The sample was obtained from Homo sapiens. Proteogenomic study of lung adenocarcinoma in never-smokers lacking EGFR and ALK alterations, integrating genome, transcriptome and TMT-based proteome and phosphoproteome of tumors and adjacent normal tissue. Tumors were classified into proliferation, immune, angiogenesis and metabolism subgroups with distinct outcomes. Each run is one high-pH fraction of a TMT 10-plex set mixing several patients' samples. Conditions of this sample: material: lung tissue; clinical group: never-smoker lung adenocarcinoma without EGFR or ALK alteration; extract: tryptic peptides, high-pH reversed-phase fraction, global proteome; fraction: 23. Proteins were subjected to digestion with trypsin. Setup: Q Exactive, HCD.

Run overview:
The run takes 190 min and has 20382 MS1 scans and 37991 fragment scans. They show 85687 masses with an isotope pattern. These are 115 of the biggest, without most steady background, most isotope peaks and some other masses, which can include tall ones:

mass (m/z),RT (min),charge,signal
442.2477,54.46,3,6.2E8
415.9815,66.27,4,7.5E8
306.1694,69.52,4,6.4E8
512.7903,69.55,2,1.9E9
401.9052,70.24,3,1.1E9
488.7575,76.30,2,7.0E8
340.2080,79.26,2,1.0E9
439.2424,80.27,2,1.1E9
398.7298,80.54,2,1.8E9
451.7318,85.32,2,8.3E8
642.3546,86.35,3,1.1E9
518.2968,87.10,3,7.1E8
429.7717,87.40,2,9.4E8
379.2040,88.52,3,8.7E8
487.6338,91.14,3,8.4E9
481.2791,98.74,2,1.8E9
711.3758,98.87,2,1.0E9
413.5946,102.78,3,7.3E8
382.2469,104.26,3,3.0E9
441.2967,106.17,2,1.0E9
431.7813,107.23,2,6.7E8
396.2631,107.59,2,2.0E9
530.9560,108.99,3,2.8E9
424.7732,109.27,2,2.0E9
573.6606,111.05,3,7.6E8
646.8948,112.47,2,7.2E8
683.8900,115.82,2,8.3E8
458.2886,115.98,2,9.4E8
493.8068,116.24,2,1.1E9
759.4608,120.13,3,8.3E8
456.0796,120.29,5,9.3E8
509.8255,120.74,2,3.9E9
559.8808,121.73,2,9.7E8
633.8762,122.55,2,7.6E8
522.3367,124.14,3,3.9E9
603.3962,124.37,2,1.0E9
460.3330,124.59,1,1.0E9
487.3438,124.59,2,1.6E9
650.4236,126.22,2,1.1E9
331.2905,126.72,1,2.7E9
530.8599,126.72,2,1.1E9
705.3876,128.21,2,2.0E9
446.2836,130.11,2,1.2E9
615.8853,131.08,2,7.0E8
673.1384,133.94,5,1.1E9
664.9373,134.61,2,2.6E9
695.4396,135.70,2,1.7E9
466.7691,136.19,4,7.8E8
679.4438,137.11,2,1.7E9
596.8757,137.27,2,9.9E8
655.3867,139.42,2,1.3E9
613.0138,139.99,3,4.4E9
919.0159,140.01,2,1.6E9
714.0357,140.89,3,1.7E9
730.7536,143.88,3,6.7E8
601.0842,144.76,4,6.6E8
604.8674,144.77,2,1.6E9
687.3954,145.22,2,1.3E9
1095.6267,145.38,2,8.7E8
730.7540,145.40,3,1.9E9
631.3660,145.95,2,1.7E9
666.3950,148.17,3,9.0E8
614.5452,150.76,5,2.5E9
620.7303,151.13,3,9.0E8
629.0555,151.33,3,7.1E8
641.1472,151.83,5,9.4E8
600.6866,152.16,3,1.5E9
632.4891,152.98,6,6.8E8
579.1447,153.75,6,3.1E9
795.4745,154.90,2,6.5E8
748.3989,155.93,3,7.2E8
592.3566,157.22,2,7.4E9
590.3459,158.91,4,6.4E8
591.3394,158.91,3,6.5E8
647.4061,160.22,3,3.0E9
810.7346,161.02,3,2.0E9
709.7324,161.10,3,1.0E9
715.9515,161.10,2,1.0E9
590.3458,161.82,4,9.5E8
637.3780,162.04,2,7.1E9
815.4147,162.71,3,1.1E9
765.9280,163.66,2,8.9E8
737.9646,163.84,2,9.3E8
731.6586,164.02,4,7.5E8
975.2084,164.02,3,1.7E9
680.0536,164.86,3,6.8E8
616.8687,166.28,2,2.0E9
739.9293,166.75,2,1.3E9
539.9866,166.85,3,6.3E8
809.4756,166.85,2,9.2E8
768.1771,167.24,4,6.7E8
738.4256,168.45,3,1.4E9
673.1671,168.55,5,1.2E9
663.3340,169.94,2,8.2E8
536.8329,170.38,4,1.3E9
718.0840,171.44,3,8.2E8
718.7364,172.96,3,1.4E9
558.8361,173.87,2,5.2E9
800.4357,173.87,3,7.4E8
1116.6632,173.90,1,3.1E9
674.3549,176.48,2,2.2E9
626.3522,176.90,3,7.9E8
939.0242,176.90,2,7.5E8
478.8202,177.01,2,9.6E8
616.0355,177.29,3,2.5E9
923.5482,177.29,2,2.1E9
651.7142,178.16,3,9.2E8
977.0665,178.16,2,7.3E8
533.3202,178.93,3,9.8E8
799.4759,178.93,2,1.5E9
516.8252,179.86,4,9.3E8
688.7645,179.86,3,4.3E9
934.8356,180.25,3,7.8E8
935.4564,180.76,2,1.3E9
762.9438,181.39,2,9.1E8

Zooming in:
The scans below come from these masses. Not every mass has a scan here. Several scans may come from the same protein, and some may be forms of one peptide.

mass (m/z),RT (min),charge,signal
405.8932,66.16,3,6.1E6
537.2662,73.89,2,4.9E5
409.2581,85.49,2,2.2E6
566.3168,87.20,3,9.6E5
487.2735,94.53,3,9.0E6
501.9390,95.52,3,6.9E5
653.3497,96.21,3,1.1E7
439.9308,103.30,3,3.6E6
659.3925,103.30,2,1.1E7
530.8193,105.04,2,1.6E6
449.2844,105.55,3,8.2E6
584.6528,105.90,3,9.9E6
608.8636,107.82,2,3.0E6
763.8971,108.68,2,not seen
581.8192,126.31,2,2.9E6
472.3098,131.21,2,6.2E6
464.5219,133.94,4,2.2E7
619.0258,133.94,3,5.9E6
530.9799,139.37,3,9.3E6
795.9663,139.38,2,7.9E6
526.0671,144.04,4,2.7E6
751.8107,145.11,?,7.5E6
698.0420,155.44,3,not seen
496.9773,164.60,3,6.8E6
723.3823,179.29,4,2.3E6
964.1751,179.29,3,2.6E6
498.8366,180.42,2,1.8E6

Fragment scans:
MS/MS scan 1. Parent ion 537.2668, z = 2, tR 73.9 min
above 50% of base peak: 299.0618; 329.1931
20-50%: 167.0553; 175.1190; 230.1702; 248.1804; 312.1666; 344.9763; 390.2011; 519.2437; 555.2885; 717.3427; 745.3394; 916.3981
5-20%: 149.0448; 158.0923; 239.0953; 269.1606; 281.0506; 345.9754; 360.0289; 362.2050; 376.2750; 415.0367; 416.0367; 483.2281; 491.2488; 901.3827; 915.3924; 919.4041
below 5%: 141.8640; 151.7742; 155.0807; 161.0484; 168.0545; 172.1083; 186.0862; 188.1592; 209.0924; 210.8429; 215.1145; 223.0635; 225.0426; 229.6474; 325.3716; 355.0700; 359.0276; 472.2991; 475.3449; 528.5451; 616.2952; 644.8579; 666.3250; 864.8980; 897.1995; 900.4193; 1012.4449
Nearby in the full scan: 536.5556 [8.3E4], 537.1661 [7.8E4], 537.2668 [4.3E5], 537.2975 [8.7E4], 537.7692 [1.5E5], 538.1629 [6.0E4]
Sequence: [TMT6plex]-C[Carbamidomethyl]EPEPGR
Assignment confidence: fairly high, 90%
Also possible: none found
From: TBC1 domain family member 1 (TBC1D1, Q86TI0)
Peak labels: y3 (329.1931), b4 (745.3394), b2 (519.2437), y5 (555.2885), y1 (175.1190), y3-NH3 (312.1666), whole tag (230.1702), b1 (390.2011), a4 (717.3427), a1 (362.2050), a2 (491.2488), y1-NH3 (158.0923), b3 (616.2952), y6-H2O (666.3250), int PG (155.0807), y2-NH3 (215.1145)

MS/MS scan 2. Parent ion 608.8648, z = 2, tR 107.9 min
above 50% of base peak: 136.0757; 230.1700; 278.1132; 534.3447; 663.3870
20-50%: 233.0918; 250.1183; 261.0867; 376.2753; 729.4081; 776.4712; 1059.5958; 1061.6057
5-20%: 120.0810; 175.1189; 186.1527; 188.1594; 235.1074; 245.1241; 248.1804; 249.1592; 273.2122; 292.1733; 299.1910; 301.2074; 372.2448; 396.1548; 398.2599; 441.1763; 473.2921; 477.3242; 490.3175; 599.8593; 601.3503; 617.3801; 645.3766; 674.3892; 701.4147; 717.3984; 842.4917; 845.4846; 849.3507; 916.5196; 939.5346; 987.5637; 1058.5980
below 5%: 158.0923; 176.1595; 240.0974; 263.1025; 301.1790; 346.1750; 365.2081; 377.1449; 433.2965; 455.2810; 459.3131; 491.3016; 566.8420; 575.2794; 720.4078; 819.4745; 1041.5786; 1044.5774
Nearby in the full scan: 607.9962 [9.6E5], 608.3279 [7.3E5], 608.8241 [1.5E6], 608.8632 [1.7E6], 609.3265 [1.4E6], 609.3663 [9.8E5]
Sequence: [TMT6plex]-AATQQLLSR
Assignment confidence: fairly high, 90%
Also possible: none found
From: ATP synthase F(1) complex subunit alpha, mitochondrial (ATP5F1A, P25705)
Peak labels: whole tag (230.1700), b5 (729.4081), y1 (175.1189), b4 (601.3503), b6 (842.4917), b1 (301.2074), y8 (916.5196), b3 (473.2921), a1 (273.2122), precursor-H2O 2+ (599.8593), b2 (372.2448), y7 (845.4846), y2-NH3 (245.1241), a5 (701.4147), y1-NH3 (158.0923), b3-H2O (455.2810)

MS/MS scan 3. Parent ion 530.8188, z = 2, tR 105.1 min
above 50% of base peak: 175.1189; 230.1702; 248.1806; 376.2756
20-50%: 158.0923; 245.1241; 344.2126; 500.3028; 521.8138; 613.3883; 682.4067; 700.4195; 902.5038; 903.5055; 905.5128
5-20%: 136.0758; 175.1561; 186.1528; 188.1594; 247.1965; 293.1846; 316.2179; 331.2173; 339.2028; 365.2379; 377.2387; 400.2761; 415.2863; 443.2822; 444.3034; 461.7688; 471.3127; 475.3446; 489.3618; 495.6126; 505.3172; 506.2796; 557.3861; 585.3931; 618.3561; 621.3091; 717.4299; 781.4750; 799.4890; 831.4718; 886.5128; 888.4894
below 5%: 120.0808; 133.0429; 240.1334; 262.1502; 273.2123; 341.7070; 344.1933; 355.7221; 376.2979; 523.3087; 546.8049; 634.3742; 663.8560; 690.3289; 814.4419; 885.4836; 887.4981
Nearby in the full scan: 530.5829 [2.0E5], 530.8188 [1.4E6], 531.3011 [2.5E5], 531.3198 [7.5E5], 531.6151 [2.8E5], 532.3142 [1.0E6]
Sequence: [TMT6plex]-NVGLSVSR
Assignment confidence: high, 99%
Also possible: none found
From: ATP synthase F(1) complex subunit alpha, mitochondrial (ATP5F1A, P25705)
Peak labels: whole tag (230.1702), y1 (175.1189), b5 (700.4195), b1 (344.2126), b4 (613.3883), b3 (500.3028), y1-NH3 (158.0923), precursor-H2O 2+ (521.8138), y2-NH3 (245.1241), b5-H2O (682.4067), b2 (443.2822), y6 (618.3561), y7 (717.4299), a4 (585.3931), b6 (799.4890), b7 (886.5128), a2 (415.2863), b6-H2O (781.4750), a1 (316.2179), y3-NH3 (344.1933), y2 (262.1502)

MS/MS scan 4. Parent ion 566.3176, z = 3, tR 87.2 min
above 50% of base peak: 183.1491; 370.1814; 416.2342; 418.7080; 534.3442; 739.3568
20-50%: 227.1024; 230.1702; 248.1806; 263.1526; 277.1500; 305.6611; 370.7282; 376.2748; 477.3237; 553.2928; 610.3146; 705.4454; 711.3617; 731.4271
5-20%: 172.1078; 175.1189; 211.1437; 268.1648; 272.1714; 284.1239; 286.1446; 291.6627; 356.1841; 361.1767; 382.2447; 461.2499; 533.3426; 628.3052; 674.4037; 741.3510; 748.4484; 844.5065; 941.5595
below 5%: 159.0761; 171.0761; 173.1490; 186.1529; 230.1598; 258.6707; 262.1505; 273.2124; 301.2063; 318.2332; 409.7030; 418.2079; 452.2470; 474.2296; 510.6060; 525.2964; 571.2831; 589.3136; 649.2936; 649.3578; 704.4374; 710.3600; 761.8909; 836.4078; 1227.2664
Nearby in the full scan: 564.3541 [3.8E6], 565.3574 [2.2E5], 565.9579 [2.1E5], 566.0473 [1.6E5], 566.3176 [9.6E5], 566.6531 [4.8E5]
Sequence: [TMT6plex]-ADHGEPIGRGTK[TMT6plex] isolated at M+1
Assignment confidence: fairly high, 90%
Also possible: none found
From: Heat shock protein HSP 90-beta (HSP90AB1, P08238) (or a close relative)
Peak labels: y3 (534.3442), b2 (416.2342), b6 2+ (418.7080), b5 (739.3568), b5 2+ (370.1814), int PI-CO (183.1491), whole tag (230.1702), b3 2+ (277.1500), b4 2+ (305.6611), b3 (553.2928), a5 (711.3617), y1 (376.2748), b4 (610.3146), int EP (227.1024), y2 (477.3237), int GEP (284.1239), b5-H2O 2+ (361.1767), int PI (211.1437), int PIG (268.1648), a3 (525.2964), b1 (301.2063), y2-H2O 2+ (230.1598), y3-H2O 2+ (258.6707), a1 (273.2124), b6 (836.4078), b6-H2O 2+ (409.7030), int GT (159.0761)

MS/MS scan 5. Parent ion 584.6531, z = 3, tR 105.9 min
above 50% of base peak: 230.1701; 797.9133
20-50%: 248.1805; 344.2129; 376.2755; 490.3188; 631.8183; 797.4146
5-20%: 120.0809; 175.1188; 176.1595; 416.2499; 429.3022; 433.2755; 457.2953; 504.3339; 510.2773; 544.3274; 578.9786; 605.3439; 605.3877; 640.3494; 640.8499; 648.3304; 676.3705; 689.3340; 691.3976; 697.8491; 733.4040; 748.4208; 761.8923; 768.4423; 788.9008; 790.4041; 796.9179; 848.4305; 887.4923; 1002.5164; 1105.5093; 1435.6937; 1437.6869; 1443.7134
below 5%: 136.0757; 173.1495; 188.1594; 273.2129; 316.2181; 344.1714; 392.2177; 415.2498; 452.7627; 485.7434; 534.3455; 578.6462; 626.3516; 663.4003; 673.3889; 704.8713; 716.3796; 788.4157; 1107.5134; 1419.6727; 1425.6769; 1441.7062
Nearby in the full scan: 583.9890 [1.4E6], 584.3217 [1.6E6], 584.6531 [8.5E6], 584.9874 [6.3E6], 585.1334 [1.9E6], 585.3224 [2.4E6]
Sequence: [TMT6plex]-NISFGRDQDNK[TMT6plex]
Assignment confidence: high, 99%
Also possible: none found
From: Catenin delta-1 (CTNND1, O60716)
Peak labels: whole tag (230.1701), y2 (490.3188), b9 2+ (631.8183), b1 (344.2129), y1 (376.2755), b3 (544.3274), b2 (457.2953), imm F (120.0809), b7 2+ (510.2773), a2 (429.3022), y9 2+ (648.3304), b4 (691.3976), y5 (848.4305), b7-NH3 (1002.5164), y3 (605.3439), y4 (733.4040), precursor-NH3 3+ (578.9786), b5 (748.4208), b6-NH3 (887.4923), a4 (663.4003), b6 2+ (452.7627), y10 2+ (704.8713), b4-H2O (673.3889), y4-NH3 (716.3796), a1 (316.2181), precursor-H2O 3+ (578.6462)

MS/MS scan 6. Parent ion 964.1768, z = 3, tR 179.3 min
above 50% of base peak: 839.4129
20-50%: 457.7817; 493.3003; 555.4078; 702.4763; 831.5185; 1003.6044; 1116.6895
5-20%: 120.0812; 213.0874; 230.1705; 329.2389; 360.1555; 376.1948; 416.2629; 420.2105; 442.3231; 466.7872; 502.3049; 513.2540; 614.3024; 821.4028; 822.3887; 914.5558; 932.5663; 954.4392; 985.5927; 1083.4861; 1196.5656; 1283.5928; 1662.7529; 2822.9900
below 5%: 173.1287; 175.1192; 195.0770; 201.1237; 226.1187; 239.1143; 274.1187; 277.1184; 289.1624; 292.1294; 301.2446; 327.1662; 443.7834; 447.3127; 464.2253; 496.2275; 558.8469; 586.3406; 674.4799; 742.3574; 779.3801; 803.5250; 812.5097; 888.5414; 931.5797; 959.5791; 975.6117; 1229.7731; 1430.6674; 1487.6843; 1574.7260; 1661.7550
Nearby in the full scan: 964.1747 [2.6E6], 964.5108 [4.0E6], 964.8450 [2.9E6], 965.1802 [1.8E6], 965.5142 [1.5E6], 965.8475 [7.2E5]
Sequence: [TMT6plex]-VLLFETALLSSGFSLEDPQTHSNR
Assignment confidence: high, 99%
Also possible: none found
From: Heat shock protein HSP 90-beta (HSP90AB1, P08238)
Peak labels: y7 (839.4129), b7 (1003.6044), b3 (555.4078), b5 (831.5185), b4 (702.4763), b8 (1116.6895), b6 (932.5663), b6-H2O (914.5558), b2 (442.3231), b7-H2O (985.5927), b1 (329.2389), imm F (120.0812), y7-NH3 (822.3887), y5 (614.3024), whole tag (230.1705), y7 2+ (420.2105), int DP (213.0874), y11 (1283.5928), y9 (1083.4861), y3 (376.1948), y8 (954.4392), y4 (513.2540), y15 isotope (1662.7529), y7-H2O (821.4028), y10 (1196.5656), y14 (1574.7260), int LS (201.1237), y13 (1487.6843), y15 (1661.7550), y1 (175.1192), a1 (301.2446), b9 (1229.7731), y12 (1430.6674), int LS-CO (173.1287), int SGF (292.1294), a7 (975.6117), int FE (277.1184), a5 (803.5250), y21 3+ (779.3801), int PQ (226.1187), y4-NH3 (496.2275), int SGF-H2O (274.1187), int PQTH (464.2253), int PQT (327.1662), y2 (289.1624), a4 (674.4799), int TH (239.1143), y6 (742.3574)

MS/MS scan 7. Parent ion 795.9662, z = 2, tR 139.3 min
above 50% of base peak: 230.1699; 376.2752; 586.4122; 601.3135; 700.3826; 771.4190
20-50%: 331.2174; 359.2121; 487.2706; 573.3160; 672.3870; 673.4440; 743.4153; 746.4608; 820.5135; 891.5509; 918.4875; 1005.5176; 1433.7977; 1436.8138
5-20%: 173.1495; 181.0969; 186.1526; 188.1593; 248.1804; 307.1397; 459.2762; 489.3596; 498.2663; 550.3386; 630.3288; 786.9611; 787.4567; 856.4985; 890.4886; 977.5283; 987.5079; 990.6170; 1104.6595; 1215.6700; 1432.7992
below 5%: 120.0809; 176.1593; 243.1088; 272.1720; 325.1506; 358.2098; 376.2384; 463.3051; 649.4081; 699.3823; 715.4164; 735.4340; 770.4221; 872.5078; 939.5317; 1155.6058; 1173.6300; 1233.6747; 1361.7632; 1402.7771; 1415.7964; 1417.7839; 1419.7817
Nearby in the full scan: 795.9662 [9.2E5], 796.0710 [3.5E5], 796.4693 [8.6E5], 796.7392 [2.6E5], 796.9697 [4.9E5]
Sequence: [TMT6plex]-EQNVAFSPLK[TMT6plex]
Assignment confidence: high, 99%
Also possible: none found
From: Dihydropyrimidine dehydrogenase [NADP(+)] (DPYD, Q12882)
Peak labels: whole tag (230.1699), y3 (586.4122), b3 (601.3135), y1 (376.2752), b5 (771.4190), b4 (700.3826), b1 (359.2121), y4 (673.4440), a4 (672.3870), b6 (918.4875), y6 (891.5509), b2 (487.2706), b7 (1005.5176), y5 (820.5135), a3 (573.3160), a1 (331.2174), precursor-NH3 2+ (787.4567), a6 (890.4886), b7-H2O (987.5079), a2 (459.2762), a7 (977.5283), y7 (990.6170), y8 (1104.6595), precursor-H2O 2+ (786.9611), y2 (489.3596), int QN (243.1088), imm F (120.0809)

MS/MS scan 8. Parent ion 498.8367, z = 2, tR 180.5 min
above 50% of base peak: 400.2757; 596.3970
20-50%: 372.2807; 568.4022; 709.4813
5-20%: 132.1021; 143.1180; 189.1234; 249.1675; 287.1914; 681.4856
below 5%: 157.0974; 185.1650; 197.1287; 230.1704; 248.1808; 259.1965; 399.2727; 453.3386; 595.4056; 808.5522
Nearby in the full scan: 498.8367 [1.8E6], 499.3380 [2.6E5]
Sequence: [TMT6plex]-GIPVLVGL
Assignment confidence: high, 99%
Also possible: none found
From: Catenin delta-1 (CTNND1, O60716)
Peak labels: b4 (596.3970), b2 (400.2757), b5 (709.4813), a2 (372.2807), a4 (568.4022), b1 (287.1914), a5 (681.4856), y2 (189.1234), y1 (132.1021), whole tag (230.1704), int VG (157.0974), int PV (197.1287), a1 (259.1965), b6 (808.5522)

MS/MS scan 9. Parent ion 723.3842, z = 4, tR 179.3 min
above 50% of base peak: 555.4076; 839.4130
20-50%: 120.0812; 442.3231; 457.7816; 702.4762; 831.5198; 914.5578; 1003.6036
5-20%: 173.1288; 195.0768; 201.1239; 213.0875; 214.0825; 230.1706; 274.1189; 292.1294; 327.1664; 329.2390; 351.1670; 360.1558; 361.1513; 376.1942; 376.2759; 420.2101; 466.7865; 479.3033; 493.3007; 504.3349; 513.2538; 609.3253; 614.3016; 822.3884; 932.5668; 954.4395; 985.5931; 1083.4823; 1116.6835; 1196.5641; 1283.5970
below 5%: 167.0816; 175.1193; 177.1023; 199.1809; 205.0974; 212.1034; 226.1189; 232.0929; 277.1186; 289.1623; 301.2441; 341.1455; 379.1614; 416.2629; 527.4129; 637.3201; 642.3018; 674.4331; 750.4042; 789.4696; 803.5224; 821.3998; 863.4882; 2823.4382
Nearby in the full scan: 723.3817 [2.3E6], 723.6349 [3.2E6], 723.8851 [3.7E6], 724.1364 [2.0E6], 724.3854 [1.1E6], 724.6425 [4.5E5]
The same neutral mass as scan 6, at another charge and at about the same time. Shared peaks include that scan's y4, y5, y7, y7 2+, y8, y9, y10 and y11.
Sequence: [TMT6plex]-VLLFETALLSSGFSLEDPQTHSNR
Assignment confidence: high, 99%
Also possible: none found
From: Heat shock protein HSP 90-beta (HSP90AB1, P08238)
Peak labels: y7 (839.4130), b3 (555.4076), b4 (702.4762), imm F (120.0812), b5 (831.5198), b2 (442.3231), b6-H2O (914.5578), b7 (1003.6036), b6 (932.5668), y9 (1083.4823), b1 (329.2390), y8 (954.4395), y4 (513.2538), y3 (376.1942), b7-H2O (985.5931), y5 (614.3016), y11 (1283.5970), int DP (213.0875), y7 2+ (420.2101), whole tag (230.1706), y7-NH3 (822.3884), int LS-CO (173.1288), int LS (201.1239), int SGF (292.1294), b8 (1116.6835), y10 (1196.5641), int SSG-H2O (214.0825), int SGF-H2O (274.1189), int PQT (327.1664), y1 (175.1193), a1 (301.2441), int FE (277.1186), int GF-CO (177.1023), y11 2+ (642.3018), int SSGF (379.1614), y2 (289.1623), int DPQ (341.1455), int PQ (226.1189), int GF (205.0974), y7-H2O (821.3998), a5 (803.5224), a3 (527.4129), int SSG (232.0929)

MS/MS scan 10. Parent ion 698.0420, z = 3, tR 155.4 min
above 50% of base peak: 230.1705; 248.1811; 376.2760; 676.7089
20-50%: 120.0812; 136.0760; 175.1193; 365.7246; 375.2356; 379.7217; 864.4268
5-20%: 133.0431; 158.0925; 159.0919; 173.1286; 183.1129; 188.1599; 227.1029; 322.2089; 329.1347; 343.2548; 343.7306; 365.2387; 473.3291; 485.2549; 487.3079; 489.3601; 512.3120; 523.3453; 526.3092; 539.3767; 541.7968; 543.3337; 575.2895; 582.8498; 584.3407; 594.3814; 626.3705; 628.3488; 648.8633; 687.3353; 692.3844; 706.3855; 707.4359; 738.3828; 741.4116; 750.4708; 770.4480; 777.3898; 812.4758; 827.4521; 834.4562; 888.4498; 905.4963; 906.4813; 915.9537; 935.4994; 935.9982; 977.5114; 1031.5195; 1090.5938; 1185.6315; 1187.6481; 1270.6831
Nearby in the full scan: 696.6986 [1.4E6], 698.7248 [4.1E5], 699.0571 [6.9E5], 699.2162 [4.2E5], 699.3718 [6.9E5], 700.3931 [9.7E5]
Sequence: [TMT6plex]-SGLRDM[Oxidation]PLLSC[Carbamidomethyl]LESLR
Assignment confidence: high, 99%
Also possible: none found
From: Protein diaphanous homolog 1 (DIAPH1, O60610)
Peak labels: whole tag (230.1705), precursor-CH4SO 3+ (676.7089), y1 (175.1193), b5 2+ (379.7217), y7 (864.4268), y3 (375.2356), b5-NH3 (741.4116), y10 (1187.6481), y8 (977.5114), y1-NH3 (158.0925), b3 (487.3079), y11-CH4SO (1270.6831), b11 2+ (738.3828), b4 2+ (322.2089), imm C(cam) (133.0431), y9 (1090.5938), y6 (777.3898)

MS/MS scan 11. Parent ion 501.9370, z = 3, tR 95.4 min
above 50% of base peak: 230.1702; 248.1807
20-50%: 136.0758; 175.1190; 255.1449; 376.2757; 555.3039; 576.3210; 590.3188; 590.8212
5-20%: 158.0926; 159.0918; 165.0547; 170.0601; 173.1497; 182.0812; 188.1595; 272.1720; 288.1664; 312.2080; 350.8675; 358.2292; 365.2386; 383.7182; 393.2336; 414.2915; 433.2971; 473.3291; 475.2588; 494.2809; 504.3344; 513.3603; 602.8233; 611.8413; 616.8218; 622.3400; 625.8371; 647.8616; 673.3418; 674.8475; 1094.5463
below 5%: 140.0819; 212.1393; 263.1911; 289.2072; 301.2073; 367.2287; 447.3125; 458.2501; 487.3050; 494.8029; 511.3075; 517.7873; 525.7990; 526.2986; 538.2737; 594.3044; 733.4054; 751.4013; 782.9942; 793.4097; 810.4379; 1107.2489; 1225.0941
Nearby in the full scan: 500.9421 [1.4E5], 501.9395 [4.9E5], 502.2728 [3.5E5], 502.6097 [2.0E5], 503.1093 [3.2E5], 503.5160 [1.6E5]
Sequence: [TMT6plex]-YTQNGRPWPR
Assignment confidence: high, 99%
Also possible: none found
From: RNA-binding motif, single-stranded-interacting protein 3 (RBMS3, Q6XE24)
Peak labels: whole tag (230.1702), y4 (555.3039), imm Y (136.0758), y1 (175.1190), y2-NH3 (255.1449), b2 (494.2809), y2 (272.1720), a1 (365.2386), b1 (393.2336), b3 (622.3400), b8 2+ (616.8218), imm W (159.0918), y1-NH3 (158.0926), y9-NH3 (1094.5463), b6 2+ (475.2588), y6-NH3 (751.4013), y3 (458.2501), y4-NH3 (538.2737), b5 (793.4097)

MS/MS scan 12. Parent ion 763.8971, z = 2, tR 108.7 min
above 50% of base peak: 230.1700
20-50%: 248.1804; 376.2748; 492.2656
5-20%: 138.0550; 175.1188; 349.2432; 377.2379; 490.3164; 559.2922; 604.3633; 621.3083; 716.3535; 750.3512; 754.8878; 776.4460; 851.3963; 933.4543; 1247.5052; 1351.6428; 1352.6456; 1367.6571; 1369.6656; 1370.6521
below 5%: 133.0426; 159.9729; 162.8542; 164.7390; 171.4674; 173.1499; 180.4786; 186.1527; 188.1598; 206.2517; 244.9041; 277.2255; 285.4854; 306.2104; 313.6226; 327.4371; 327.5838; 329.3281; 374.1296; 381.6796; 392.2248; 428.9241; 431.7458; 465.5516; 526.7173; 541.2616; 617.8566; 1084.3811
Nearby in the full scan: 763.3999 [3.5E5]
Sequence: [TMT6plex]-FDEETANNK[TMT6plex] isolated at M+1
Assignment confidence: high, 99%
Also possible: none found
From: Tropomodulin-2 (TMOD2, Q9NZR1)
Peak labels: whole tag (230.1700), b2 (492.2656), y1 (376.2748), b4 (750.3512), b5 (851.3963), y2 (490.3164), y5 (776.4460), precursor-NH3 2+ (754.8878), b3 (621.3083), b1 (377.2379), y3 (604.3633), a1 (349.2432)

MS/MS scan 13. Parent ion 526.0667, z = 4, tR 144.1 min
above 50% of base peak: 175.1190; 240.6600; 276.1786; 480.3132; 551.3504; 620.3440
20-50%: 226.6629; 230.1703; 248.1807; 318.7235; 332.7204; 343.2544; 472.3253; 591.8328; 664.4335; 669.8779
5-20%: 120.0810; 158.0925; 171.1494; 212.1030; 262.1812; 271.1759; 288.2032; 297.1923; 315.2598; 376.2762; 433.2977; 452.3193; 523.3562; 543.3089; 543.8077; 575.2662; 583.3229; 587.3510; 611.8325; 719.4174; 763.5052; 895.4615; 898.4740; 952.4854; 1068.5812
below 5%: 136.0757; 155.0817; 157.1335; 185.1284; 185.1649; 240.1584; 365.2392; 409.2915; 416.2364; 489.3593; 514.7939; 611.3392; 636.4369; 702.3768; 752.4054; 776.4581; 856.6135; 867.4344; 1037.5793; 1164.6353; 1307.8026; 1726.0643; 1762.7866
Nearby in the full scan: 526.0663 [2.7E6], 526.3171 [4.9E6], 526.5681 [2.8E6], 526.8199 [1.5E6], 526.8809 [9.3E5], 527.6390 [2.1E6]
Sequence: [TMT6plex]-LHALVVGPGLGRDDALLR
Assignment confidence: high, 99%
Also possible: none found
From: ATP-dependent (S)-NAD(P)H-hydrate dehydratase (NAXD, Q8IW45)
Peak labels: b2 (480.3132), b3 (551.3504), b2 2+ (240.6600), b3 2+ (276.1786), y1 (175.1190), y12 2+ (620.3440), whole tag (230.1703), b1 (343.2544), b4 2+ (332.7204), y13 2+ (669.8779), b4 (664.4335), y4 (472.3253), y11 2+ (591.8328), y14 2+ (719.4174), y8-NH3 (898.4740), y5 (587.3510), y11-NH3 2+ (583.3229), a1 (315.2598), y10 2+ isotope (543.8077), y10 2+ (543.3089), y12-NH3 2+ (611.8325), int GPG (212.1030), a3 (523.3562), y1-NH3 (158.0925), a2 (452.3193), y2 (288.2032), y2-NH3 (271.1759), b5 (763.5052), y10-NH3 (1068.5812), y9 2+ (514.7939), a4 (636.4369), int AL (185.1284), y12-H2O 2+ (611.3392), int AL-CO (157.1335), int GP (155.0817), y6 (702.3768)

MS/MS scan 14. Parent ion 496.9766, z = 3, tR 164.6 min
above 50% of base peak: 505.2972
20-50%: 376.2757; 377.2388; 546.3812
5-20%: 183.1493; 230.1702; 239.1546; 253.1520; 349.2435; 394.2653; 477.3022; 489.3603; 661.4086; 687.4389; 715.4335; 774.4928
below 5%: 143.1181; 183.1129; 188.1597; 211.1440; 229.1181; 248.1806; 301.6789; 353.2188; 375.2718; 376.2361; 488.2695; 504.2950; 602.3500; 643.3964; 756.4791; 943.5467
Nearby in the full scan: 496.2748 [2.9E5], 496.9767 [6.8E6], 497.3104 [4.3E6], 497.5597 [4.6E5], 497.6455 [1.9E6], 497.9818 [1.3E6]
Sequence: [TMT6plex]-FQPLLDGLK[TMT6plex]
Assignment confidence: high, 99%
Also possible: none found
From: Protein diaphanous homolog 1 (DIAPH1, O60610)
Peak labels: b2 (505.2972), y1 (376.2757), y3 (546.3812), b1 (377.2388), whole tag (230.1702), y4 (661.4086), b4 (715.4335), a2 (477.3022), y5 (774.4928), a4 (687.4389), y2 (489.3603), a1 (349.2435), int PL-CO (183.1493), b3 (602.3500), y4-H2O (643.3964), int LD (229.1181), y5-H2O (756.4791), int PL (211.1440), b2-NH3 (488.2695), b6 (943.5467)

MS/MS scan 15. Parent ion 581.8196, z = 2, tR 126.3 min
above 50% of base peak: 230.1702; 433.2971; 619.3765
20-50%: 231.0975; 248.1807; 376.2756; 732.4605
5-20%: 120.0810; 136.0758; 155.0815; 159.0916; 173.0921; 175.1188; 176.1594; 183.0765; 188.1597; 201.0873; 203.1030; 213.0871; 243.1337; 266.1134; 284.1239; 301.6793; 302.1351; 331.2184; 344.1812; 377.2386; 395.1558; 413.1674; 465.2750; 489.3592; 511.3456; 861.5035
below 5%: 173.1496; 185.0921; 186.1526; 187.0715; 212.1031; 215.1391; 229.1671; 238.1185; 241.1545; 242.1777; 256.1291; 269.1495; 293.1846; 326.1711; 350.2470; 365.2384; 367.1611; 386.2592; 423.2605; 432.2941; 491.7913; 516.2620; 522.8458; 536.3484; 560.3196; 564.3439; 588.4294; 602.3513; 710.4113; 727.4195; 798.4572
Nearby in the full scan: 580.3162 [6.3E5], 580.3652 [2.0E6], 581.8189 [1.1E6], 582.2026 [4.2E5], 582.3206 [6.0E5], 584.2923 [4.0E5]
Sequence: EATELWGK[TMT6plex]
Assignment confidence: high, 99%
Also possible: none found
From: Retinoid-inducible serine carboxypeptidase (SCPEP1, Q9HB40)
Peak labels: y2 (433.2971), y3 (619.3765), whole tag (230.1702), y1 (376.2756), int TE (231.0975), y4 (732.4605), b3-H2O (284.1239), b2-H2O (183.0765), a2 (173.0921), int TE-H2O (213.0871), imm W (159.0916), b2 (201.0873), int TE-CO (203.1030), b3 (302.1351), b4-H2O (413.1674), int EL (243.1337), int TEL (344.1812), y5 (861.5035), int EL-CO (215.1391), y3-NH3 (602.3513), int TEL-H2O (326.1711)

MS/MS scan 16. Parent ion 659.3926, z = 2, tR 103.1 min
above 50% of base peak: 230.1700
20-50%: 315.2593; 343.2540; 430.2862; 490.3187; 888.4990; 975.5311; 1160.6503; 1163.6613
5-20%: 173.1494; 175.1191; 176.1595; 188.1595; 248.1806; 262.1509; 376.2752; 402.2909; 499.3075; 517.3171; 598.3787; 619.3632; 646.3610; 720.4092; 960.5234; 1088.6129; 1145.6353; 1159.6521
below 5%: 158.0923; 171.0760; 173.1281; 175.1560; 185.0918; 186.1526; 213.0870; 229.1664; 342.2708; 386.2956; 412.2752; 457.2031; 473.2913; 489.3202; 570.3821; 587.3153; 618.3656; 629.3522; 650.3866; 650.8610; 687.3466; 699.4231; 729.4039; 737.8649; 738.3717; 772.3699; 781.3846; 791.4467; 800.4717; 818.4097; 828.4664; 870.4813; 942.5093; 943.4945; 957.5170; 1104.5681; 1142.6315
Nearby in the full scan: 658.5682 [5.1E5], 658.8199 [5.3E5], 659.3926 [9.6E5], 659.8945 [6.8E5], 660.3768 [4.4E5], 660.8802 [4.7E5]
Sequence: [TMT6plex]-LSPATENK[TMT6plex]
Assignment confidence: high, 99%
Also possible: none found
From: Nuclear pore complex protein Nup93 (NUP93, Q8N1F7)
Peak labels: whole tag (230.1700), b2 (430.2862), b1 (343.2540), y6 (888.4990), a1 (315.2593), y7 (975.5311), y2 (490.3187), y1 (376.2752), y4 (720.4092), a2 (402.2909), y3 (619.3632), b4 (598.3787), b5 (699.4231), b6 (828.4664), precursor-H2O 2+ (650.3866), y7-H2O (957.5170), b2-H2O (412.2752), b7 (942.5093), y5 (791.4467), y2-NH3 (473.2913), a4 (570.3821), int SP (185.0918), a6 (800.4717), y6-H2O (870.4813)

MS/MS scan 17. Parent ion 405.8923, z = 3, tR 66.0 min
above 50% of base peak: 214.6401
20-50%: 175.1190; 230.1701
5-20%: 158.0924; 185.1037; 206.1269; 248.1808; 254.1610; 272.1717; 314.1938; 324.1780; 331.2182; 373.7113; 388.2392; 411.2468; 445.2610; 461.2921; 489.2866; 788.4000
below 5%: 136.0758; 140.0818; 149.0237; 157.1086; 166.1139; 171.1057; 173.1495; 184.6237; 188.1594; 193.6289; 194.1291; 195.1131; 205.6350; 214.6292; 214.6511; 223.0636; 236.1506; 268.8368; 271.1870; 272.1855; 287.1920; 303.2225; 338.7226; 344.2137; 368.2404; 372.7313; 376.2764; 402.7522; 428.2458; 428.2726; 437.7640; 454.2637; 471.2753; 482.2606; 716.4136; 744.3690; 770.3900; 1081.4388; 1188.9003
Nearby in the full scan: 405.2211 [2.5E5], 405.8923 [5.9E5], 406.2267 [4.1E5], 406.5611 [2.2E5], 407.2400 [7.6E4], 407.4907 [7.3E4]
Sequence: [TMT6plex]-TGTPSDPRR
Assignment confidence: high, 98%
Also possible: none found
From: Catenin delta-1 (CTNND1, O60716)
Peak labels: y3 2+ (214.6401), y1 (175.1190), whole tag (230.1701), y3-NH3 2+ (206.1269), b6 (788.4000), b3 (489.2866), int PR (254.1610), a3 (461.2921), b1 (331.2182), y3-NH3 (411.2468), y2-NH3 (314.1938), b2 (388.2392), y1-NH3 (158.0924), y2 2+ (166.1139), y3 (428.2726), a1 (303.2225), b6-H2O (770.3900), y1-H2O (157.1086), b3-H2O (471.2753)

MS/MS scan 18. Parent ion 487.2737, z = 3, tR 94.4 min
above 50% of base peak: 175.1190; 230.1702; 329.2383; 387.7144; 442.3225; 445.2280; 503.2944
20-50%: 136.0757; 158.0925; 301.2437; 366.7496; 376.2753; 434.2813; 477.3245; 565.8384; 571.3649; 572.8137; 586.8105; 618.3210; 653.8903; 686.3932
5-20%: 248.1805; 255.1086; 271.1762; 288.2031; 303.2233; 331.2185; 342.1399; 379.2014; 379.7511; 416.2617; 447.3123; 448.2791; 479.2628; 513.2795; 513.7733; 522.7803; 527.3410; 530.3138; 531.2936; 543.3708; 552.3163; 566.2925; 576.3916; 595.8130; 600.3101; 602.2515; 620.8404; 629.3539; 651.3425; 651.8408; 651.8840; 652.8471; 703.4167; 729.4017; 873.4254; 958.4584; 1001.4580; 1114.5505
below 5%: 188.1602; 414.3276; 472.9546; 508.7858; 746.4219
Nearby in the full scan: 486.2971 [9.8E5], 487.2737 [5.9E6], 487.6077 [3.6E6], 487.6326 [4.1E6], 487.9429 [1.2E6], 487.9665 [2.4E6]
Sequence: [TMT6plex]-VIEDRDSQLR
Assignment confidence: high, 99%
Also possible: none found
From: Nuclear pore complex protein Nup93 (NUP93, Q8N1F7)
Peak labels: whole tag (230.1702), y1 (175.1190), y6 2+ (387.7144), y7 2+ (445.2280), b1 (329.2383), y4 (503.2944), b2 (442.3225), b3 (571.3649), y5 (618.3210), b4 (686.3932), a1 (301.2437), b8 2+ (586.8105), y1-NH3 (158.0925), b7 2+ (522.7803), y2 (288.2031), b6 2+ (479.2628), y8-NH3 (1001.4580), a3 (543.3708), y3 (416.2617), y5-H2O (600.3101), y6-NH3 2+ (379.2014), y9 2+ (566.2925), y9-NH3 (1114.5505), y2-NH3 (271.1762), b7-H2O 2+ (513.7733), a2 (414.3276)

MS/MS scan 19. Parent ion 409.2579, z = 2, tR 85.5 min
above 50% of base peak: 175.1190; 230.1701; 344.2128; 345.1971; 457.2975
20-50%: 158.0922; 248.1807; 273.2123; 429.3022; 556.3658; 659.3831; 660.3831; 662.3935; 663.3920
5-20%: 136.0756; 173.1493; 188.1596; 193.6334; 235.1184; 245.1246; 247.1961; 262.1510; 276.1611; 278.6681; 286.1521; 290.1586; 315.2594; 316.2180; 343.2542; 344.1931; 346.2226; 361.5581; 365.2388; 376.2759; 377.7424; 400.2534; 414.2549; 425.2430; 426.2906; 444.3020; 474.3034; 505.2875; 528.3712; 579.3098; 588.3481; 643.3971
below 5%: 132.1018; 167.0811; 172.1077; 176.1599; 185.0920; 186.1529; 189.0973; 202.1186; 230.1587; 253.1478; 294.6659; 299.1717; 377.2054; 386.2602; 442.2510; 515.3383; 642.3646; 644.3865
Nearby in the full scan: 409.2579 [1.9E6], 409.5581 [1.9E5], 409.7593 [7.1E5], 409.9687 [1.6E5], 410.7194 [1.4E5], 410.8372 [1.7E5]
Sequence: none found

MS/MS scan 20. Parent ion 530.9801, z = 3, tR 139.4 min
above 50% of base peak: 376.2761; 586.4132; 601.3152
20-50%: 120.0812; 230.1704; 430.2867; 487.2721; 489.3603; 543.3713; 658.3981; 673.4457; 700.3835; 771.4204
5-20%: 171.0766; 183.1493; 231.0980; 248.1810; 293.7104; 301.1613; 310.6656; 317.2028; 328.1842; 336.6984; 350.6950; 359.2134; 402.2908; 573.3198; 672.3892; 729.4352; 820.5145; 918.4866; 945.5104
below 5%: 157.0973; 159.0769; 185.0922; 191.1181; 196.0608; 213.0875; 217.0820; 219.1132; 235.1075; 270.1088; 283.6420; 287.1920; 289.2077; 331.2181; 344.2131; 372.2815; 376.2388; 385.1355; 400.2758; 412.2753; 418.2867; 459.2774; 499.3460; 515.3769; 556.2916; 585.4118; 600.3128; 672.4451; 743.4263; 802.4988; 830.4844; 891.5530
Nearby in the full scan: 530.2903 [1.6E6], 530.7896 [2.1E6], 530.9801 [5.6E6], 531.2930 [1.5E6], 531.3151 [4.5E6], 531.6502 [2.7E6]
The same neutral mass as scan 7, at another charge and at about the same time. The peaks in common include that scan's b5, b6, y1, y2, y3, y4, y5 and y6.
Sequence: [TMT6plex]-EQNVAFSPLK[TMT6plex]
Assignment confidence: high, 99%
Also possible: none found
From: Dihydropyrimidine dehydrogenase [NADP(+)] (DPYD, Q12882)
Peak labels: b3 (601.3152), y1 (376.2761), y3 (586.4132), whole tag (230.1704), b4 (700.3835), y2 (489.3603), b5 (771.4204), imm F (120.0812), b2 (487.2721), y4 (673.4457), a4 (672.3892), y3 2+ (293.7104), a3 (573.3198), b1 (359.2134), y5 (820.5145), b6 (918.4866), a5 (743.4263), a1 (331.2181), int SP (185.0922), int SP-CO (157.0973), y6 (891.5530), a2 (459.2774), int AF-CO (191.1181), int AF (219.1132), y5-H2O (802.4988), int FS (235.1075)

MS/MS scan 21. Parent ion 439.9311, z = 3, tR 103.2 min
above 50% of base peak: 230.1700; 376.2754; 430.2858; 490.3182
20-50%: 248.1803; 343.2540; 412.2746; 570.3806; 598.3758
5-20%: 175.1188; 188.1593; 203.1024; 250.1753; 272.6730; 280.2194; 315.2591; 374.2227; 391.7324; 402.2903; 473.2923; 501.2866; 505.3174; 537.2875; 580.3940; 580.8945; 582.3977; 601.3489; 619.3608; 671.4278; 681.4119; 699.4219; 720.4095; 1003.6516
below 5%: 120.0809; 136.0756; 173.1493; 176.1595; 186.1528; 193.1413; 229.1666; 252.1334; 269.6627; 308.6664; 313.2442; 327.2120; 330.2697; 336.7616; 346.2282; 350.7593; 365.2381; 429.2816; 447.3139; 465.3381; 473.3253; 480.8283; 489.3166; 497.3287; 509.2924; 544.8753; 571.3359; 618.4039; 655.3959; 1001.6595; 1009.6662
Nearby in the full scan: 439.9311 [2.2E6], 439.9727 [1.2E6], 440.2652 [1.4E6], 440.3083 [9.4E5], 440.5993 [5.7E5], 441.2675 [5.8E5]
Same neutral mass as scan 16, at another charge and at about the same time. Shared peaks include scan 16's b1, b2, b4, b5, y1, y2, y3 and y4.
Sequence: [TMT6plex]-LSPATENK[TMT6plex]
Assignment confidence: high, 99%
Also possible: none found
From: Nuclear pore complex protein Nup93 (NUP93, Q8N1F7)
Peak labels: b2 (430.2858), whole tag (230.1700), y1 (376.2754), y2 (490.3182), b4 (598.3758), b1 (343.2540), a4 (570.3806), b2-H2O (412.2746), a1 (315.2591), y3 (619.3608), y2-NH3 (473.2923), b5-H2O (681.4119), a2 (402.2903), y4 (720.4095), y3-H2O (601.3489), b5 (699.4219), a5 (671.4278)

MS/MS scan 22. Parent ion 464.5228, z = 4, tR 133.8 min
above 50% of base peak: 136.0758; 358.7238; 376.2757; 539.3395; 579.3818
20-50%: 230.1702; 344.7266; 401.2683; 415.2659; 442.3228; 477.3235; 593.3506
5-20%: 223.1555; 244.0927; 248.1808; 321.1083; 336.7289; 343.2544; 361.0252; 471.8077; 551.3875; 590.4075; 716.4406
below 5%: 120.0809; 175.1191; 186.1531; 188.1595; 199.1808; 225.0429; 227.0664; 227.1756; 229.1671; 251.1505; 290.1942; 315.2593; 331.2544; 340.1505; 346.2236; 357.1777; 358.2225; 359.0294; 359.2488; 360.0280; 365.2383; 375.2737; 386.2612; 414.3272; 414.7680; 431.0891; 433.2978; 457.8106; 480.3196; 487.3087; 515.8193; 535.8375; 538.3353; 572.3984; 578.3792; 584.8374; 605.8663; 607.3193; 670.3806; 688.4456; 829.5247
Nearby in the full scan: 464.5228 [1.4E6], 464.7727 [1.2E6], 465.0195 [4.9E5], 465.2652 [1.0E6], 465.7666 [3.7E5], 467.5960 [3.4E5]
Sequence: [TMT6plex]-LVHHILQDMYK[TMT6plex]
Assignment confidence: high, 99%
Also possible: none found
From: THUMP domain-containing protein 1 (THUMPD1, Q9NXG2)
Peak labels: y1 (376.2757), b3 (579.3818), b4 2+ (358.7238), y2 (539.3395), imm Y (136.0758), b5 2+ (415.2659), whole tag (230.1702), b2 (442.3228), b8 2+ (593.3506), b1 (343.2544), b6 2+ (471.8077), b4 (716.4406), a3 (551.3875), int HI-CO (223.1555), int QD (244.0927), a1 (315.2593), b7 2+ (535.8375), int HI (251.1505), int LQD (357.1777), a4 (688.4456), b3 2+ (290.1942), a2 (414.3272), b8-NH3 2+ (584.8374), y1-NH3 (359.2488), y3 (670.3806), int IL-CO (199.1808), b5 (829.5247), int IL (227.1756)

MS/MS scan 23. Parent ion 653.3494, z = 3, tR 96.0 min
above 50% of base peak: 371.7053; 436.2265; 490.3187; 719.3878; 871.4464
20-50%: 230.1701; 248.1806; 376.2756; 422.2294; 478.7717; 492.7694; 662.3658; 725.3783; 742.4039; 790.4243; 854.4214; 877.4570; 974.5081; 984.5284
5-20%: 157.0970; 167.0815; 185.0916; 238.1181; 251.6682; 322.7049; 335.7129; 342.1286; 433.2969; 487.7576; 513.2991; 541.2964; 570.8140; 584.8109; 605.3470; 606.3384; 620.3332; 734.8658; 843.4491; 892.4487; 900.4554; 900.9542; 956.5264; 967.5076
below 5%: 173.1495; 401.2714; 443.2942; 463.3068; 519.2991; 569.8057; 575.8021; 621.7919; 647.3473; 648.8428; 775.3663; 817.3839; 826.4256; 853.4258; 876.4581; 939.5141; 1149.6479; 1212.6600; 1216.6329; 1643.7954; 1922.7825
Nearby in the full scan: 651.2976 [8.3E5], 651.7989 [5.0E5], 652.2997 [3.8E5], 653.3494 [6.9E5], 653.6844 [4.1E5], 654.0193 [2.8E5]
Sequence: [TMT6plex]-GRSPDELPSAGGDGGK[TMT6plex]
Assignment confidence: high, 99%
Also possible: none found
From: Protein diaphanous homolog 1 (DIAPH1, O60610)
Peak labels: b5 2+ (371.7053), b6 2+ (436.2265), y3 (490.3187), y6 (719.3878), b6 (871.4464), whole tag (230.1701), y8 (877.4570), b5 (742.4039), y9 (974.5081), b7 2+ (492.7694), b6-NH3 (854.4214), y7 (790.4243), y1 (376.2756), y5 (662.3658), b7 (984.5284), b5-NH3 (725.3783), b9 2+ (584.8109), b8 2+ (541.2964), b3-NH3 (513.2991), y4 (605.3470), y2 (433.2969), b7-NH3 (967.5076), b13 2+ (734.8658), b10 2+ (620.3332), int SP (185.0916), y9 2+ (487.7576), int SP-CO (157.0970), int SP-H2O (167.0815), a6 (843.4491), int PDE (342.1286), b2 (443.2942), b9-H2O 2+ (575.8021), precursor-H2O 3+ (647.3473), y11 (1216.6329), b11 2+ (648.8428)

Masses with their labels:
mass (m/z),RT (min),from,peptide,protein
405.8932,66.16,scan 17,[TMT6plex]-TGTPSDPRR,CTNND1
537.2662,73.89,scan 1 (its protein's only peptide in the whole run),[TMT6plex]-C[Carbamidomethyl]EPEPGR,TBC1D1 (rests on one peptide)
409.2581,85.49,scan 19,not assigned,-
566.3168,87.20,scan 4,[TMT6plex]-ADHGEPIGRGTK[TMT6plex] isolated at M+1,HSP90AB1 (or a close relative)
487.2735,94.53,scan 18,[TMT6plex]-VIEDRDSQLR,NUP93
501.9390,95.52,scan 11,[TMT6plex]-YTQNGRPWPR,RBMS3
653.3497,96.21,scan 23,[TMT6plex]-GRSPDELPSAGGDGGK[TMT6plex],DIAPH1
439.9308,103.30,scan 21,[TMT6plex]-LSPATENK[TMT6plex],NUP93
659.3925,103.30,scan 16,[TMT6plex]-LSPATENK[TMT6plex],NUP93
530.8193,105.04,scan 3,[TMT6plex]-NVGLSVSR,ATP5F1A
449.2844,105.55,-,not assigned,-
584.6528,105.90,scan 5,[TMT6plex]-NISFGRDQDNK[TMT6plex],CTNND1
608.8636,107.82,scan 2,[TMT6plex]-AATQQLLSR,ATP5F1A
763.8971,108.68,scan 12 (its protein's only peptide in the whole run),[TMT6plex]-FDEETANNK[TMT6plex] isolated at M+1,TMOD2 (rests on one peptide)
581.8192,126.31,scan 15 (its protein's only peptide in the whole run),EATELWGK[TMT6plex],SCPEP1 (rests on one peptide)
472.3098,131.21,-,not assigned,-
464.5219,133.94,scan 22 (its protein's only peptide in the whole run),[TMT6plex]-LVHHILQDMYK[TMT6plex],THUMPD1 (rests on one peptide)
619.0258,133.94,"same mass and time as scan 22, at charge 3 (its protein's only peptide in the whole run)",[TMT6plex]-LVHHILQDMYK[TMT6plex],THUMPD1 (rests on one peptide)
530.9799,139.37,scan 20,[TMT6plex]-EQNVAFSPLK[TMT6plex],DPYD
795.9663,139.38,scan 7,[TMT6plex]-EQNVAFSPLK[TMT6plex],DPYD
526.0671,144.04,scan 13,[TMT6plex]-LHALVVGPGLGRDDALLR,NAXD
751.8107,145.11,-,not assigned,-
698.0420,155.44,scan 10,[TMT6plex]-SGLRDM[Oxidation]PLLSC[Carbamidomethyl]LESLR,DIAPH1
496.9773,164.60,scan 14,[TMT6plex]-FQPLLDGLK[TMT6plex],DIAPH1
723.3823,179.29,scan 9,[TMT6plex]-VLLFETALLSSGFSLEDPQTHSNR,HSP90AB1
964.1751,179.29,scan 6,[TMT6plex]-VLLFETALLSSGFSLEDPQTHSNR,HSP90AB1
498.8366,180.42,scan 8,[TMT6plex]-GIPVLVGL,CTNND1

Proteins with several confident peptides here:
- Scans 2 and 3: 2 peptides of ATP synthase F(1) complex subunit alpha, mitochondrial (ATP5F1A, P25705). These scans cover residues 409-416 and 455-463 of its 553 residues.
- Scans 4, 6 and 9: 2 peptides of Heat shock protein HSP 90-beta (HSP90AB1, P08238). These scans cover residues 169-180 and 656-679 of its 724 residues. 1 of the peptides could also come from a close relative.
- Scans 5, 8 and 17: 3 peptides of Catenin delta-1 (CTNND1, O60716). These scans cover residues 308-316, 409-416 and 434-444 of its 968 residues.
- Scans 10, 14 and 23: 3 peptides of Protein diaphanous homolog 1 (DIAPH1, O60610). These scans cover residues 20-35, 154-169 and 295-303 of its 1272 residues.
- Scans 16, 18 and 21: 2 peptides of Nuclear pore complex protein Nup93 (NUP93, Q8N1F7). These scans cover residues 363-370 and 777-786 of its 819 residues.